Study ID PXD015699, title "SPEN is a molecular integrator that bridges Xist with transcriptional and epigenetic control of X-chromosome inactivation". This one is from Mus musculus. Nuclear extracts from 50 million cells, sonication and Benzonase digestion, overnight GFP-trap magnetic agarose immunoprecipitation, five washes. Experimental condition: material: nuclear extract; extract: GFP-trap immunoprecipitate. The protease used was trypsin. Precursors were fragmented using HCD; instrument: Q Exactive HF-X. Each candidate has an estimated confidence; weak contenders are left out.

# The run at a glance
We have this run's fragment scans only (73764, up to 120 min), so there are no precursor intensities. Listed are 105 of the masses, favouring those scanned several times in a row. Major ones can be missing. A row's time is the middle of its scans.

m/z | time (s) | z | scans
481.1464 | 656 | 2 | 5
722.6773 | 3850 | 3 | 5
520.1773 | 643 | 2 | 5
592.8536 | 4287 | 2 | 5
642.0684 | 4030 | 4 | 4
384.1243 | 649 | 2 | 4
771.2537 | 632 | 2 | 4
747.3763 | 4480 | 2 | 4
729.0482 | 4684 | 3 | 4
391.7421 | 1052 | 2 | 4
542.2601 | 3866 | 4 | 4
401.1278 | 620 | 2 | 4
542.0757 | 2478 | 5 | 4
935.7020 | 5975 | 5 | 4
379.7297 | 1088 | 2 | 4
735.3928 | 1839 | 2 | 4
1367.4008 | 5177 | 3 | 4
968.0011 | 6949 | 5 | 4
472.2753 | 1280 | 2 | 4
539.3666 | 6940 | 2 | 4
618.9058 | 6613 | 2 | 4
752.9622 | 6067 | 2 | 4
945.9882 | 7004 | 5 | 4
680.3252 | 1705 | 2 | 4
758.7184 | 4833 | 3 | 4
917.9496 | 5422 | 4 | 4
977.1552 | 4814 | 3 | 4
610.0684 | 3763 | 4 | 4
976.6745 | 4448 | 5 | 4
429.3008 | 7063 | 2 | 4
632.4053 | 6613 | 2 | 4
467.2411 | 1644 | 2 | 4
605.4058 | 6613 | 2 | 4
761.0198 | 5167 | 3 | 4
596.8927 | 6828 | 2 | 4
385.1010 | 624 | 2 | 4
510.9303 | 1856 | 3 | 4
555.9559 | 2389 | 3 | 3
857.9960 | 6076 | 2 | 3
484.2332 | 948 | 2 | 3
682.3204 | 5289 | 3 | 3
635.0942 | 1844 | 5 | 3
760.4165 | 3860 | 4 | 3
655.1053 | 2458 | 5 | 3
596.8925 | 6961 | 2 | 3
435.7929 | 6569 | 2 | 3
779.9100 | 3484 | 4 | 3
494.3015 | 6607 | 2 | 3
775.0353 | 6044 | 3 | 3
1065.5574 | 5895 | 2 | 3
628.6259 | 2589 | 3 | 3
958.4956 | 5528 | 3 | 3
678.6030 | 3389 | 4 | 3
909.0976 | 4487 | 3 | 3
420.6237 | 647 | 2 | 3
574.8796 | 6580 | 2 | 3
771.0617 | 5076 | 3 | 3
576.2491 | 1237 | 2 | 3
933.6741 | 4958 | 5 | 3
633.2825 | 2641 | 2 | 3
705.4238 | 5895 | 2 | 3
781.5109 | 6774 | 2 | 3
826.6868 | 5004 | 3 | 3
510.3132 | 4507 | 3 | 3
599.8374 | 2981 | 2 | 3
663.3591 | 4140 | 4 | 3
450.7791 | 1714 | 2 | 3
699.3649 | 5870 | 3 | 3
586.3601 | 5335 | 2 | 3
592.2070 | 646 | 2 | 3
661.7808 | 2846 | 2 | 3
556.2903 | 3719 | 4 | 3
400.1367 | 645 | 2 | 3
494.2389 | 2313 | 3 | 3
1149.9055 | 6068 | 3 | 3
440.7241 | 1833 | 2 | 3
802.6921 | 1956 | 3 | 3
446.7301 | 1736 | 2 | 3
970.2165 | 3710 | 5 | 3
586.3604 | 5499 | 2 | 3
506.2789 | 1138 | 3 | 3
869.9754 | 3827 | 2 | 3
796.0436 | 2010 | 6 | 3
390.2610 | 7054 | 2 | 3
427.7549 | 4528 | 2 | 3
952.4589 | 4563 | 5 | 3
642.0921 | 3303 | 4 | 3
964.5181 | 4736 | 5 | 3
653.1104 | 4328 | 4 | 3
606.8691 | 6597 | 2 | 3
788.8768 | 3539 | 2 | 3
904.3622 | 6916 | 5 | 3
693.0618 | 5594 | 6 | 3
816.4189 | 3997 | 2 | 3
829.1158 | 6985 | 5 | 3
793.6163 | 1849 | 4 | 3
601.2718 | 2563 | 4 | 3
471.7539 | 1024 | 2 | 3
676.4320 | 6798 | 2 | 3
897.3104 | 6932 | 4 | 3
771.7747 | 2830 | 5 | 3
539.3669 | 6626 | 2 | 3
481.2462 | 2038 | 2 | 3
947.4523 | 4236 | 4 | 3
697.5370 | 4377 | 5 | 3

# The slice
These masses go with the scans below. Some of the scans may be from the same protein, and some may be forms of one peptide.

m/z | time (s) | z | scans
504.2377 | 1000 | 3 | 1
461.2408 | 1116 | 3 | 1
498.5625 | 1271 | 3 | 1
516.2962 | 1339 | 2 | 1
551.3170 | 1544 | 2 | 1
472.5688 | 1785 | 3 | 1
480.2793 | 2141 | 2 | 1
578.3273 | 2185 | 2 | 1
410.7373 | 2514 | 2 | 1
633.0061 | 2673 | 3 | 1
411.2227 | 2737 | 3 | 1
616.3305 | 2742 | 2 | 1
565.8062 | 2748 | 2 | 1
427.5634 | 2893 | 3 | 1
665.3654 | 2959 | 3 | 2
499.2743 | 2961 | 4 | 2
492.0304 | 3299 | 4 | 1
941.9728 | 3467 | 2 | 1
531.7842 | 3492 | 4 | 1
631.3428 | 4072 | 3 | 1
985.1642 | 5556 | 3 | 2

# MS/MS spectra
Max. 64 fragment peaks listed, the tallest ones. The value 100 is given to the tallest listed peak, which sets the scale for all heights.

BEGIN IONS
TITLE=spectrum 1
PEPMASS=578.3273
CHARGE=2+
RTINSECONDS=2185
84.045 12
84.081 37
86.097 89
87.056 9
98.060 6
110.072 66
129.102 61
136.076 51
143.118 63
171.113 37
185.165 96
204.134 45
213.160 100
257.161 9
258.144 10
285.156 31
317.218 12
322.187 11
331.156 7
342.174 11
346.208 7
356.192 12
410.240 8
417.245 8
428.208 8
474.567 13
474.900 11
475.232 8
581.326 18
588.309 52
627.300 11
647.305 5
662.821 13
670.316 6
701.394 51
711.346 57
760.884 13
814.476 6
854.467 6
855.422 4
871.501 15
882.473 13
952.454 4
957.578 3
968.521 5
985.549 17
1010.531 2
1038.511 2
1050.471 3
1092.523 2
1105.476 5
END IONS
Best hit: AVNGLLGNAQAK (0.98)
Peak labels: 346.208 -> y3; 417.245 -> y4; 588.309 -> y6; 701.394 -> y7; 814.476 -> y8; 871.501 -> y9; 985.549 -> y10; 171.113 -> b2; 285.156 -> b3; 342.174 -> b4; 129.102 -> y1-H2O; 854.467 -> y9-NH3; 968.521 -> y10-NH3; 143.118 -> a2; 257.161 -> a3; 356.192 -> int LGNA; 84.045 -> immonium Q-NH3; 84.081 -> immonium K-NH3; 86.097 -> immonium L/I; 87.056 -> immonium N

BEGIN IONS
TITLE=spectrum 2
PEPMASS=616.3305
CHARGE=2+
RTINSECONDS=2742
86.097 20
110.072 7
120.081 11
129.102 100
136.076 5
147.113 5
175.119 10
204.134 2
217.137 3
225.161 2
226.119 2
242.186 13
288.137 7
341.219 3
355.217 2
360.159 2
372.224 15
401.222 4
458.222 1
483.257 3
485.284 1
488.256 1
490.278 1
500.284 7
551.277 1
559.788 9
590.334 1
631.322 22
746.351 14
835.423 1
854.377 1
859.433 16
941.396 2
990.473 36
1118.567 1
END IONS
Best hit: IKMIDMPVER (0.99)
Peak labels: 175.119 -> y1; 500.284 -> y4; 631.322 -> y5; 746.351 -> y6; 859.433 -> y7; 990.473 -> y8; 1118.567 -> y9; 559.788 -> y9^2+; 242.186 -> b2; 483.257 -> y4-NH3; 551.277 -> y9-NH3^2+; 225.161 -> b2-NH3; 355.217 -> b3-H2O; 360.159 -> int MID; 488.256 -> int KMID; 86.097 -> immonium L/I

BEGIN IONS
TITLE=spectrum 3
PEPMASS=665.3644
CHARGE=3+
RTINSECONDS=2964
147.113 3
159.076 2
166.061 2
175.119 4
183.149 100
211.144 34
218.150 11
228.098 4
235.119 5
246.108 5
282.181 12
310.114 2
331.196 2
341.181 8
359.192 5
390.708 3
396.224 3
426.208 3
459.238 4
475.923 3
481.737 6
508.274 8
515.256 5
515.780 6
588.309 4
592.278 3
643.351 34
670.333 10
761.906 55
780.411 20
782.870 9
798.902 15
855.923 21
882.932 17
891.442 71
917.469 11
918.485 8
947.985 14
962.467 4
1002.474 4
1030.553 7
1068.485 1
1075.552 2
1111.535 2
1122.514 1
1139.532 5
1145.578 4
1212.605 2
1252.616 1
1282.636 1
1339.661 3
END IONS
Best hit: SASLIPHISGLEGGSVSARR (0.90)
Peak labels: 175.119 -> y1; 588.309 -> y12^2+; 761.906 -> y15^2+; 159.076 -> b2; 246.108 -> b3; 359.192 -> b4; 228.098 -> b3-H2O; 341.181 -> b4-H2O; 331.196 -> a4

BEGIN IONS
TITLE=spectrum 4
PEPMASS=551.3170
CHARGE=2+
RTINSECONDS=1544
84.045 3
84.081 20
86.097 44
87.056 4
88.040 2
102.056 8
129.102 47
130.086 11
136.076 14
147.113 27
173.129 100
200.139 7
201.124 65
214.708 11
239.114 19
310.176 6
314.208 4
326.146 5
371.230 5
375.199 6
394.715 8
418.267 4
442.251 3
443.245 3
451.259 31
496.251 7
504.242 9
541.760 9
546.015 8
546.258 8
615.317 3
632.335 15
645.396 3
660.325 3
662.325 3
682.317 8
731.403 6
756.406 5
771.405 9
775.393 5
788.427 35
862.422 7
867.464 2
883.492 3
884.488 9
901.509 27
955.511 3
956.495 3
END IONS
Best hit: SLLGVKENNK (0.99)
Peak labels: 147.113 -> y1; 375.199 -> y3; 504.242 -> y4; 632.335 -> y5; 731.403 -> y6; 788.427 -> y7; 394.715 -> y7^2+; 901.509 -> y8; 451.259 -> y8^2+; 201.124 -> b2; 314.208 -> b3; 371.230 -> b4; 129.102 -> y1-H2O; 130.086 -> y1-NH3; 771.405 -> y7-NH3; 883.492 -> y8-H2O; 884.488 -> y8-NH3; 442.251 -> y8-H2O^2+; 173.129 -> a2; 84.045 -> immonium E-H2O; 84.081 -> immonium K-NH3; 86.097 -> immonium L/I; 87.056 -> immonium N; 102.056 -> immonium E

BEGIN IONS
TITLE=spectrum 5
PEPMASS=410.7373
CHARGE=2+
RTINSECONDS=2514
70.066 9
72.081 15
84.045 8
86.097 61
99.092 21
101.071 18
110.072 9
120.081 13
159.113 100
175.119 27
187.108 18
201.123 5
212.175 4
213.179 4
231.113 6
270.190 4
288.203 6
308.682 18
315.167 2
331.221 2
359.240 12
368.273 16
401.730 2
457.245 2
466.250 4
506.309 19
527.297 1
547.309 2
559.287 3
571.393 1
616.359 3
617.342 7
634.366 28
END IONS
Best hit: SVQFALR (0.99)
Peak labels: 175.119 -> y1; 288.203 -> y2; 359.240 -> y3; 506.309 -> y4; 634.366 -> y5; 187.108 -> b2; 315.167 -> b3; 270.190 -> y2-H2O; 617.342 -> y5-NH3; 159.113 -> a2; 401.730 -> parent-H2O^2+; 72.081 -> immonium V; 84.045 -> immonium Q-NH3; 86.097 -> immonium L/I; 101.071 -> immonium Q; 120.081 -> immonium F

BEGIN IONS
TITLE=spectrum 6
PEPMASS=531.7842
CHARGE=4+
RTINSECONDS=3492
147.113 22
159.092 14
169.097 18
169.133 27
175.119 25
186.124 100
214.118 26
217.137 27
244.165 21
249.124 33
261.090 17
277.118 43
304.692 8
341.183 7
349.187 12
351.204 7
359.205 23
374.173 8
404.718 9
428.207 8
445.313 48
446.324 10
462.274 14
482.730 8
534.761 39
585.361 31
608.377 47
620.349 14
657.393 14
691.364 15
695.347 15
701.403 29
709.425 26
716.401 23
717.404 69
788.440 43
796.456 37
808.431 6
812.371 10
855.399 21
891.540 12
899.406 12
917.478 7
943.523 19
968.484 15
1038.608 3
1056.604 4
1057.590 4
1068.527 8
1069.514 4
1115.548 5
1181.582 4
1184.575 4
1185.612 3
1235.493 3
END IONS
Best hit: NVTKDHIMEIFSTYGKIK (0.99)
Peak labels: 147.113 -> y1; 445.313 -> y4; 608.377 -> y5; 304.692 -> y5^2+; 709.425 -> y6; 796.456 -> y7; 943.523 -> y8; 1056.604 -> y9; 214.118 -> b2; 695.347 -> b6; 808.431 -> b7; 404.718 -> b7^2+; 534.761 -> b9^2+; 1038.608 -> y9-H2O; 186.124 -> a2; 349.187 -> int YGK; 374.173 -> int IME; 462.274 -> int YGKI

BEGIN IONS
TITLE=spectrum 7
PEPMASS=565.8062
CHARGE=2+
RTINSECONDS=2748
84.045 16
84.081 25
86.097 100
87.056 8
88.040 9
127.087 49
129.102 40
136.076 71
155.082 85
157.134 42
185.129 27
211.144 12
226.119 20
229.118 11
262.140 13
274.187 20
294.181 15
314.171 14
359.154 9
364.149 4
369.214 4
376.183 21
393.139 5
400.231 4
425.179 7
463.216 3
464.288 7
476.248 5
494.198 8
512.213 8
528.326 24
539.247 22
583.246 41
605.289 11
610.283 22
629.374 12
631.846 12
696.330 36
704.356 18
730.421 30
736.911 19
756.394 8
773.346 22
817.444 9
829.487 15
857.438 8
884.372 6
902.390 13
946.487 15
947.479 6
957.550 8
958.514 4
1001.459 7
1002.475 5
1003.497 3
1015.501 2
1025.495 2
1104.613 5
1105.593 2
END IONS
Best hit: AIEIVESDVR (0.99)
Peak labels: 274.187 -> y2; 476.248 -> y4; 605.289 -> y5; 704.356 -> y6; 817.444 -> y7; 946.487 -> y8; 185.129 -> b2; 314.171 -> b3; 157.134 -> a2; 84.045 -> immonium E-H2O; 86.097 -> immonium L/I; 88.040 -> immonium D
Probable second peptide in the scan: GPAPLGTFQVTTPQRK, charge 3, m/z 566.65; its peaks: 155.082 -> b2; 226.119 -> b3; 528.326 -> y4; 629.374 -> y5; 730.421 -> y6; 829.487 -> y7; 957.550 -> y8; 1104.613 -> y9

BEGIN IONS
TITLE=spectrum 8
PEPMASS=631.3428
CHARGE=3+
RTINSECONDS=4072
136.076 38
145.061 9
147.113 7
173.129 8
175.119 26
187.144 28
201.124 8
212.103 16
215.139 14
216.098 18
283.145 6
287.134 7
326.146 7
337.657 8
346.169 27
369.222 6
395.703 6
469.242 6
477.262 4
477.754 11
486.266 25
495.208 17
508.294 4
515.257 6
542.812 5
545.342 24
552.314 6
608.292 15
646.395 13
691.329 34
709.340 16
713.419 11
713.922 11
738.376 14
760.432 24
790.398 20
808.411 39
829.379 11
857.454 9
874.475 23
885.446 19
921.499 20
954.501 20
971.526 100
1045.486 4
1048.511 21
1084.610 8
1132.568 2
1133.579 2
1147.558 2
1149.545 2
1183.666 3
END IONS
Best hit: HGWNLTVLPNNTGSILR (0.99)
Peak labels: 175.119 -> y1; 545.342 -> y5; 646.395 -> y6; 760.432 -> y7; 874.475 -> y8; 971.526 -> y9; 486.266 -> y9^2+; 1084.610 -> y10; 542.812 -> y10^2+; 1183.666 -> y11; 495.208 -> b4; 608.292 -> b5; 709.340 -> b6; 808.411 -> b7; 921.499 -> b8; 857.454 -> y8-NH3; 954.501 -> y9-NH3; 477.262 -> y9-H2O^2+; 477.754 -> y9-NH3^2+; 691.329 -> b6-H2O; 346.169 -> b6-H2O^2+; 790.398 -> b7-H2O; 395.703 -> b7-H2O^2+; 145.061 -> int GS; 173.129 -> int TV-CO; 201.124 -> int TV; 212.103 -> int PN; 216.098 -> int NT; 326.146 -> int PNN
Probable second peptide in the scan: TLYFADTYLR, charge 2, m/z 631.82; its peaks: 215.139 -> b2; 552.314 -> y4; 738.376 -> y6; 885.446 -> y7; 1048.511 -> y8

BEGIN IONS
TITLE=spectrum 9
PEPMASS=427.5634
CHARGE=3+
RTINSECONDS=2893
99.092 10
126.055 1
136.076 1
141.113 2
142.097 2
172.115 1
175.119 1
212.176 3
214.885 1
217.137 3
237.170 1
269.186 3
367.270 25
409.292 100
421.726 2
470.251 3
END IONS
Best hit: MLPPPPMWRR (0.90)
Peak labels: 175.119 -> y1; 421.726 -> y6^2+; 470.251 -> y7^2+; 217.137 -> a2

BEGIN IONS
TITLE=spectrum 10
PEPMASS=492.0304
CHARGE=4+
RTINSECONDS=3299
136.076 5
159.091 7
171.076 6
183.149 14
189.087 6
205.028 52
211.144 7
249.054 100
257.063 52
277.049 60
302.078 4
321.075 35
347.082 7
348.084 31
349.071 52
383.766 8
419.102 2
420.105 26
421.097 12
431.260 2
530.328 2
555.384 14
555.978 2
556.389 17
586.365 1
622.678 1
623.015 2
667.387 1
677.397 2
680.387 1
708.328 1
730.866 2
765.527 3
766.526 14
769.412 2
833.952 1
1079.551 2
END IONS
Best hit: VSLKIEEKEIEHVLNGK (0.90)
Peak labels: 431.260 -> y4; 530.328 -> y5; 667.387 -> y6; 769.412 -> y13^2+; 555.978 -> y14^3+; 622.678 -> y16^3+; 623.015 -> y16^3+ M+1

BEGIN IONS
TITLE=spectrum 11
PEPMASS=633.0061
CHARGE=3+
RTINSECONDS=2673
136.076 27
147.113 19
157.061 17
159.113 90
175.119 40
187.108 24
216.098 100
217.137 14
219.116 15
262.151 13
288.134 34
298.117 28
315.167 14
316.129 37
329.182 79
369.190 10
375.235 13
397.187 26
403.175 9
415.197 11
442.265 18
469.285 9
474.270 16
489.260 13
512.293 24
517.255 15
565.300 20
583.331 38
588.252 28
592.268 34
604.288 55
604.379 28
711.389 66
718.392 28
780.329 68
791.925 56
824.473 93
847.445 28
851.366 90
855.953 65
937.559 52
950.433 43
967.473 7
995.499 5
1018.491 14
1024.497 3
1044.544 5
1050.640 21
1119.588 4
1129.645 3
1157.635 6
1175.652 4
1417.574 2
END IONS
Against scan 5, this peptide measures about 1076.54 Da heavier. Recurring here: that scan's b2, b3 and y1.
Best hit: SVQFALRQNLHEIGER (0.90)
Peak labels: 175.119 -> y1; 474.270 -> y4; 718.392 -> y12^2+; 791.925 -> y13^2+; 855.953 -> y14^2+; 187.108 -> b2; 315.167 -> b3; 1044.544 -> b9; 1157.635 -> b10; 847.445 -> y14-NH3^2+; 159.113 -> a2; 1129.645 -> a10; 469.285 -> int ALRQ
Probable second peptide in the scan: TNLLLQAHLSR, charge 2, m/z 633.37; its peaks: 216.098 -> b2; 262.151 -> y2; 329.182 -> b3; 375.235 -> y3; 442.265 -> b4; 512.293 -> y4; 583.331 -> y5; 711.389 -> y6; 824.473 -> y7; 937.559 -> y8; 1050.640 -> y9

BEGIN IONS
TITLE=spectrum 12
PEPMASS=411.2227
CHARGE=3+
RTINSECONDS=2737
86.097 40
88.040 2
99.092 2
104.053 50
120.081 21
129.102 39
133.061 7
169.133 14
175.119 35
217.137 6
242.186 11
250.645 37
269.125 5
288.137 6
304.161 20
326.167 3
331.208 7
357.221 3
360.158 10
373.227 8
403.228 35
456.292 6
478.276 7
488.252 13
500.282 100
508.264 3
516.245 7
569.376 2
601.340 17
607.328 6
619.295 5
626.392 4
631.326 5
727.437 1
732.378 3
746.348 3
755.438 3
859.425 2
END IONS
The same neutral mass as scan 2, at another charge and at about the same time. Recurring here: that scan's b2, y1, y4, y5 and y6.
Best hit: IKMIDMPVER (0.98)
Peak labels: 175.119 -> y1; 304.161 -> y2; 403.228 -> y3; 500.282 -> y4; 250.645 -> y4^2+; 631.326 -> y5; 746.348 -> y6; 242.186 -> b2; 373.227 -> b3; 601.340 -> b5; 732.378 -> b6; 360.158 -> int MID; 488.252 -> int KMID; 86.097 -> immonium L/I; 88.040 -> immonium D; 104.053 -> immonium M

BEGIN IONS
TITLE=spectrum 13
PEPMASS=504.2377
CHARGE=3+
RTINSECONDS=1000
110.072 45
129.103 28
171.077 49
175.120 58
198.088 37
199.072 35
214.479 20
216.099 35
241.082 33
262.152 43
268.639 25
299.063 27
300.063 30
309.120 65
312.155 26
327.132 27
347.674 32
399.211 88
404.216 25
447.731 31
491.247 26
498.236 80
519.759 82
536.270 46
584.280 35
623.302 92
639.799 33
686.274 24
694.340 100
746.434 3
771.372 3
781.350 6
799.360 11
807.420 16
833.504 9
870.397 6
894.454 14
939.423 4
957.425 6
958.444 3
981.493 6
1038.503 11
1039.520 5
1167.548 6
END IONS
Best hit: QSQEGSSLASHHSR (0.99)
Peak labels: 175.120 -> y1; 262.152 -> y2; 399.211 -> y3; 536.270 -> y4; 268.639 -> y4^2+; 623.302 -> y5; 312.155 -> y5^2+; 694.340 -> y6; 347.674 -> y6^2+; 807.420 -> y7; 404.216 -> y7^2+; 894.454 -> y8; 447.731 -> y8^2+; 981.493 -> y9; 491.247 -> y9^2+; 1038.503 -> y10; 519.759 -> y10^2+; 1167.548 -> y11; 584.280 -> y11^2+; 216.099 -> b2; 639.799 -> y12-NH3^2+; 198.088 -> b2-H2O; 199.072 -> b2-NH3; 327.132 -> b3-NH3; 686.274 -> b7-H2O; 799.360 -> b8-H2O; 870.397 -> b9-H2O; 957.425 -> b10-H2O; 498.236 -> parent-H2O^3+; 110.072 -> immonium H

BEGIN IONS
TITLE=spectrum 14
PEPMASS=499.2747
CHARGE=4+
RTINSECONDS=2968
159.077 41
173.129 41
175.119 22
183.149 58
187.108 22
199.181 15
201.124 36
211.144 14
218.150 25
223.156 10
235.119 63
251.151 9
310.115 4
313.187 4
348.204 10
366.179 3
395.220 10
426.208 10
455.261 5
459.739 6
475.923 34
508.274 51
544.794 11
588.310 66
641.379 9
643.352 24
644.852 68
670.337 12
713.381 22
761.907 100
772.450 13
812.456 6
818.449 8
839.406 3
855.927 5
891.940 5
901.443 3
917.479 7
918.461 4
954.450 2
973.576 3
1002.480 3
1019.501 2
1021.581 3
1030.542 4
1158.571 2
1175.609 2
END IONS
The same neutral mass as scan 3, in a different charge state and at about the same time. Recurring here: that scan's b2, y1, y12^2+ and y15^2+.
Best hit: SASLIPHISGLEGGSVSARR (0.99)
Peak labels: 175.119 -> y1; 395.220 -> y8^2+; 459.739 -> y9^2+; 544.794 -> y11^2+; 1175.609 -> y12; 588.310 -> y12^2+; 644.852 -> y13^2+; 713.381 -> y14^2+; 475.923 -> y14^3+; 761.907 -> y15^2+; 508.274 -> y15^3+; 818.449 -> y16^2+; 159.077 -> b2; 901.443 -> y9-NH3; 173.129 -> int SL-CO; 183.149 -> int IP-CO; 187.108 -> int SV; 201.124 -> int SL; 211.144 -> int IP; 223.156 -> int HI-CO; 235.119 -> int PH; 251.151 -> int HI; 348.204 -> int IPH

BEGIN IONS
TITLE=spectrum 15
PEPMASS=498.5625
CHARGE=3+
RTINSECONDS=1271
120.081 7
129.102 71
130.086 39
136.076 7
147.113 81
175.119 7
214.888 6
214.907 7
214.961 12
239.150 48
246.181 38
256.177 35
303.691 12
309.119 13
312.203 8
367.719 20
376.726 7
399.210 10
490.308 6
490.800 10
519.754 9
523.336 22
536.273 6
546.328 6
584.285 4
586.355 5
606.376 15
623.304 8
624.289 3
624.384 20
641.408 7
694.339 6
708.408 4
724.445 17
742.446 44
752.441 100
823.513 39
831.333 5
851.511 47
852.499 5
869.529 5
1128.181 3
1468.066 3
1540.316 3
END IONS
Against scan 13, the neutral mass is about 17.03 Da lighter. Shared peaks include that scan's y1, y3, y4, y5, y6, y10^2+ and y11^2+.
Best hit: (pyro)-QSQEGSSLASHHSR (0.90)
Peak labels: 175.119 -> y1; 399.210 -> y3; 536.273 -> y4; 623.304 -> y5; 694.339 -> y6; 519.754 -> y10^2+; 584.285 -> y11^2+; 309.119 -> b3-H2O
Probable second peptide in the scan: VRPVATQVK, charge 2, m/z 499.31; its peaks: 147.113 -> y1; 246.181 -> y2; 256.177 -> b2; 523.336 -> b5; 546.328 -> y5; 624.384 -> b6; 742.446 -> y7; 752.441 -> b7; 851.511 -> b8

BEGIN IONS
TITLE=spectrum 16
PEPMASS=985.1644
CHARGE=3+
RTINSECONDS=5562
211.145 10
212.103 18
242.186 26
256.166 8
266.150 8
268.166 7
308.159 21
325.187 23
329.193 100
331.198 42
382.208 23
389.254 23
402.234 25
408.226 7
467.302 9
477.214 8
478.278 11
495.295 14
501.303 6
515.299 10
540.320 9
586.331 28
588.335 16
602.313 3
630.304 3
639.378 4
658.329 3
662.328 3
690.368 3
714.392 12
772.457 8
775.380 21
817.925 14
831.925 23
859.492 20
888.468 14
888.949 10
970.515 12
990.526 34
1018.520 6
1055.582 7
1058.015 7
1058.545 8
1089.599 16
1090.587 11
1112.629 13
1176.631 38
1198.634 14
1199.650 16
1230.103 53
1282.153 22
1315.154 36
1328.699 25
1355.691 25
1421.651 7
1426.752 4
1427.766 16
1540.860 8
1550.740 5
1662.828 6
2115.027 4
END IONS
Best hit: NPLGLPCQKD(-h2o)LVGVVM(ox)NPSEVFCSVPGR (0.25); alternatively none of these (0.75)
Peak labels: 329.193 -> y3; 515.299 -> y5; 1230.103 -> y23^2+; 1315.154 -> y25^2+; 212.103 -> b2; 325.187 -> b3; 382.208 -> b4; 495.295 -> b5; 831.925 -> b16^2+; 888.949 -> b17^2+; 308.159 -> b3-NH3; 256.166 -> int VGV; 268.166 -> int PLG

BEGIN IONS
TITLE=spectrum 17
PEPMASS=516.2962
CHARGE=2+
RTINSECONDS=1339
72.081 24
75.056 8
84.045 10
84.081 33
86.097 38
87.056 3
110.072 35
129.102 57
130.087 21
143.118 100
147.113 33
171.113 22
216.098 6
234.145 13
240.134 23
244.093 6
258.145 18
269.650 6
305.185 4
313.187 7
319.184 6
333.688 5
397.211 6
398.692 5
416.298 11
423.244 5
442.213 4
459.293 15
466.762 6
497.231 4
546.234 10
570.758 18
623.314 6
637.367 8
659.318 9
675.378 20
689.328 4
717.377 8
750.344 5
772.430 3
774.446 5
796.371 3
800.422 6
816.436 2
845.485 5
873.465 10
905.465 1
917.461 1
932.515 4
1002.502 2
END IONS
Best hit: VSAVSGDIRK (0.99)
Peak labels: 147.113 -> y1; 416.298 -> y3; 675.378 -> y6; 774.446 -> y7; 845.485 -> y8; 423.244 -> y8^2+; 932.515 -> y9; 466.762 -> y9^2+; 258.145 -> b3; 129.102 -> y1-H2O; 130.087 -> y1-NH3; 240.134 -> b3-H2O; 72.081 -> immonium V; 84.081 -> immonium K-NH3; 86.097 -> immonium L/I

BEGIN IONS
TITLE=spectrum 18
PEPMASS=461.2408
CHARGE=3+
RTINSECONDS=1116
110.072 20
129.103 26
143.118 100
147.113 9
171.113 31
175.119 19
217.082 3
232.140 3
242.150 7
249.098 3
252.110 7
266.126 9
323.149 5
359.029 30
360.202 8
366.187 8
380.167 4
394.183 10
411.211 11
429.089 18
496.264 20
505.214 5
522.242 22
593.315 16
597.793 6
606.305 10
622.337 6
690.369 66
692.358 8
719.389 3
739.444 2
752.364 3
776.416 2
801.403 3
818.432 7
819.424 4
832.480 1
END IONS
Best hit: GLAANHQPPPSHR (0.99)
Peak labels: 175.119 -> y1; 496.264 -> y4; 593.315 -> y5; 690.369 -> y6; 818.432 -> y7; 606.305 -> y11^2+; 171.113 -> b2; 242.150 -> b3; 801.403 -> y7-NH3; 597.793 -> y11-NH3^2+; 143.118 -> a2; 252.110 -> int NH; 266.126 -> int HQ; 323.149 -> int ANH; 380.167 -> int NHQ; 394.183 -> int AANH; 110.072 -> immonium H

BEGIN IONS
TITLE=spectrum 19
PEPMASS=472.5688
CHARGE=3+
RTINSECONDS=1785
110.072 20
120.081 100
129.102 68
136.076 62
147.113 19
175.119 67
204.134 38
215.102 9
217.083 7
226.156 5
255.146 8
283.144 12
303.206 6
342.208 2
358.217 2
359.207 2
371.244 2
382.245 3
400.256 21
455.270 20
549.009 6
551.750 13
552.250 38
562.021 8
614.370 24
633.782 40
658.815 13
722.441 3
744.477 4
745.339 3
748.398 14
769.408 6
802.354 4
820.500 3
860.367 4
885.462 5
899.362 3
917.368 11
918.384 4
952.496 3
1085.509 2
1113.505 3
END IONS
Best hit: VDTNTHGSGFPVGK (0.99)
Peak labels: 147.113 -> y1; 204.134 -> y2; 303.206 -> y3; 400.256 -> y4; 748.398 -> y8; 885.462 -> y9; 658.815 -> y13^2+; 215.102 -> b2; 1113.505 -> b11; 129.102 -> y1-H2O; 382.245 -> y4-H2O; 1085.509 -> a11; 110.072 -> immonium H; 120.081 -> immonium F

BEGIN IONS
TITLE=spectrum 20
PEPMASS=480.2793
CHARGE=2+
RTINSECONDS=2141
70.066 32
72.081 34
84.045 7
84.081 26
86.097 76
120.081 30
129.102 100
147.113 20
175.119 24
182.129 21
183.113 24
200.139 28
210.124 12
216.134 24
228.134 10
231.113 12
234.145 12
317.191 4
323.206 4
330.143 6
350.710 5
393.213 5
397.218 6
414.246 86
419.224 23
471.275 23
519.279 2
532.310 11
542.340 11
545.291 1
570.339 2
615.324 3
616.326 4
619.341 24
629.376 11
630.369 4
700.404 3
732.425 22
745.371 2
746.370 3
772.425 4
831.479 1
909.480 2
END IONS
Best hit: QVLSLGGASK (0.99)
Peak labels: 147.113 -> y1; 234.145 -> y2; 419.224 -> y5; 532.310 -> y6; 619.341 -> y7; 732.425 -> y8; 228.134 -> b2; 129.102 -> y1-H2O; 216.134 -> y2-H2O; 210.124 -> b2-H2O; 323.206 -> b3-H2O; 200.139 -> a2; 471.275 -> parent-H2O^2+; 72.081 -> immonium V; 84.045 -> immonium Q-NH3; 84.081 -> immonium K-NH3; 86.097 -> immonium L/I

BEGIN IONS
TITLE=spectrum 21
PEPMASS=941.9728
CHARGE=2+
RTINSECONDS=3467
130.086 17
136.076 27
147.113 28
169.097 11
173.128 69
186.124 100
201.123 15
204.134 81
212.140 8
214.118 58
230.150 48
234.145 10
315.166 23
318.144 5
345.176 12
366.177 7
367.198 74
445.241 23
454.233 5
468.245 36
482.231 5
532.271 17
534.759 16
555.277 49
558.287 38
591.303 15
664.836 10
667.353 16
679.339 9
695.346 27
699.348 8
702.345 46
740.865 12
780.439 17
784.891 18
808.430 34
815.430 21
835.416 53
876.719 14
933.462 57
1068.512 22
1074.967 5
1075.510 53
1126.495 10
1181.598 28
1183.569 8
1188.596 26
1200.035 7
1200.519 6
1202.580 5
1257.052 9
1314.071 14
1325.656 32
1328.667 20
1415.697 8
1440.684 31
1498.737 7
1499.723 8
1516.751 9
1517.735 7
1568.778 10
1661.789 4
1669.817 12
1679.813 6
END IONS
Against scan 6, this peptide measures about 241.18 Da lighter. The peaks in common include scan 6's b2, b6, b7, b9^2+ and y1. Shifted by that mass: scan 6's y4 to 204.134 (y2 here), y5 to 367.198 (y3 here), y6 to 468.245 (y4 here), y7 to 555.277 (y5 here), y8 to 702.345 (y6 here).
Best hit: NVTKDHIMEIFSTYGK (0.99)
Peak labels: 147.113 -> y1; 204.134 -> y2; 367.198 -> y3; 468.245 -> y4; 555.277 -> y5; 702.345 -> y6; 815.430 -> y7; 1075.510 -> y9; 1188.596 -> y10; 1325.656 -> y11; 1440.684 -> y12; 1568.778 -> y13; 784.891 -> y13^2+; 1669.817 -> y14; 835.416 -> y14^2+; 214.118 -> b2; 315.166 -> b3; 558.287 -> b5; 695.346 -> b6; 808.430 -> b7; 1068.512 -> b9; 534.759 -> b9^2+; 1181.598 -> b10; 591.303 -> b10^2+; 1328.667 -> b11; 664.836 -> b11^2+; 1415.697 -> b12; 1516.751 -> b13; 1679.813 -> b14; 130.086 -> y1-NH3; 699.348 -> b12-H2O^2+; 1498.737 -> b13-H2O; 1499.723 -> b13-NH3; 1661.789 -> b14-H2O; 186.124 -> a2; 667.353 -> a6; 780.439 -> a7; 933.462 -> parent-NH3^2+; 173.128 -> int VT-CO; 201.123 -> int VT; 212.140 -> int TK-H2O; 230.150 -> int TK; 345.176 -> int TKD; 366.177 -> int DHI; 136.076 -> immonium Y

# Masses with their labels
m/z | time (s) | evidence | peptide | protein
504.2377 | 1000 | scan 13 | QSQEGSSLASHHSR | Tfap2c
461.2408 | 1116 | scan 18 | GLAANHQPPPSHR | Jarid2
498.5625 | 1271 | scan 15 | (pyro)-QSQEGSSLASHHSR | Tfap2c
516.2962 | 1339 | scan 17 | VSAVSGDIRK | Cdc6
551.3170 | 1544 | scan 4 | SLLGVKENNK | Rnps1
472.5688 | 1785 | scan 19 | VDTNTHGSGFPVGK | Jarid2
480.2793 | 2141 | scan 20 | QVLSLGGASK | Jarid2
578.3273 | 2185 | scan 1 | AVNGLLGNAQAK | Jarid2
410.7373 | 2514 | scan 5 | SVQFALR | Pphln1
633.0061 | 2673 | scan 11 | SVQFALRQNLHEIGER | Pphln1
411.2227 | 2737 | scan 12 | IKMIDMPVER | Rnps1
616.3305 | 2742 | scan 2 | IKMIDMPVER | Rnps1
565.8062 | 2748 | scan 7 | AIEIVESDVR | Cdc6
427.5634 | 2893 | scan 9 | MLPPPPMWRR | Rnps1
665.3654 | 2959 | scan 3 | SASLIPHISGLEGGSVSARR | Tfap2c
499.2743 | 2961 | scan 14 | SASLIPHISGLEGGSVSARR | Tfap2c
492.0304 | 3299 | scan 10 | VSLKIEEKEIEHVLNGK | Cdc6
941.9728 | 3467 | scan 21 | NVTKDHIMEIFSTYGK | Rnps1
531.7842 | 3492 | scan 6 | NVTKDHIMEIFSTYGKIK | Rnps1
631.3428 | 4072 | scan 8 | HGWNLTVLPNNTGSILR | Jarid2
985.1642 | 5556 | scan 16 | NPLGLPCQKD(-h2o)LVGVVM(ox)NPSEVFCSVPGR (only a guess) | Tfap2c, if the peptide is right

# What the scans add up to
- Scans 1, 8, 18, 19 and 20: 5 peptides of Protein Jumonji (Jarid2, Q62315). These scans cover residues 58-69, 282-294, 389-398, 866-879 and 886-902 of its 1234 residues.
- Scans 2, 4, 6, 9, 12 and 21: 5 peptides of RNA-binding protein with serine-rich domain 1 (Rnps1, Q99M28). These scans cover residues 10-19, 171-196 and 256-265 of its 305 residues.
- Scans 3, 13, 14 and 15: 2 peptides of Transcription factor AP-2 gamma (Tfap2c, Q61312). These scans cover residues 107-140 of its 449 residues. Scan 16 may belong here too.
- Scans 5 and 11: 2 peptides of Periphilin-1 (Pphln1, Q8K2H1). These scans cover residues 343-358 of its 381 residues.
- Scans 7, 10 and 17: 3 peptides of Cell division control protein 6 homolog (Cdc6, O89033). These scans cover residues 382-391, 399-408 and 534-550 of its 562 residues.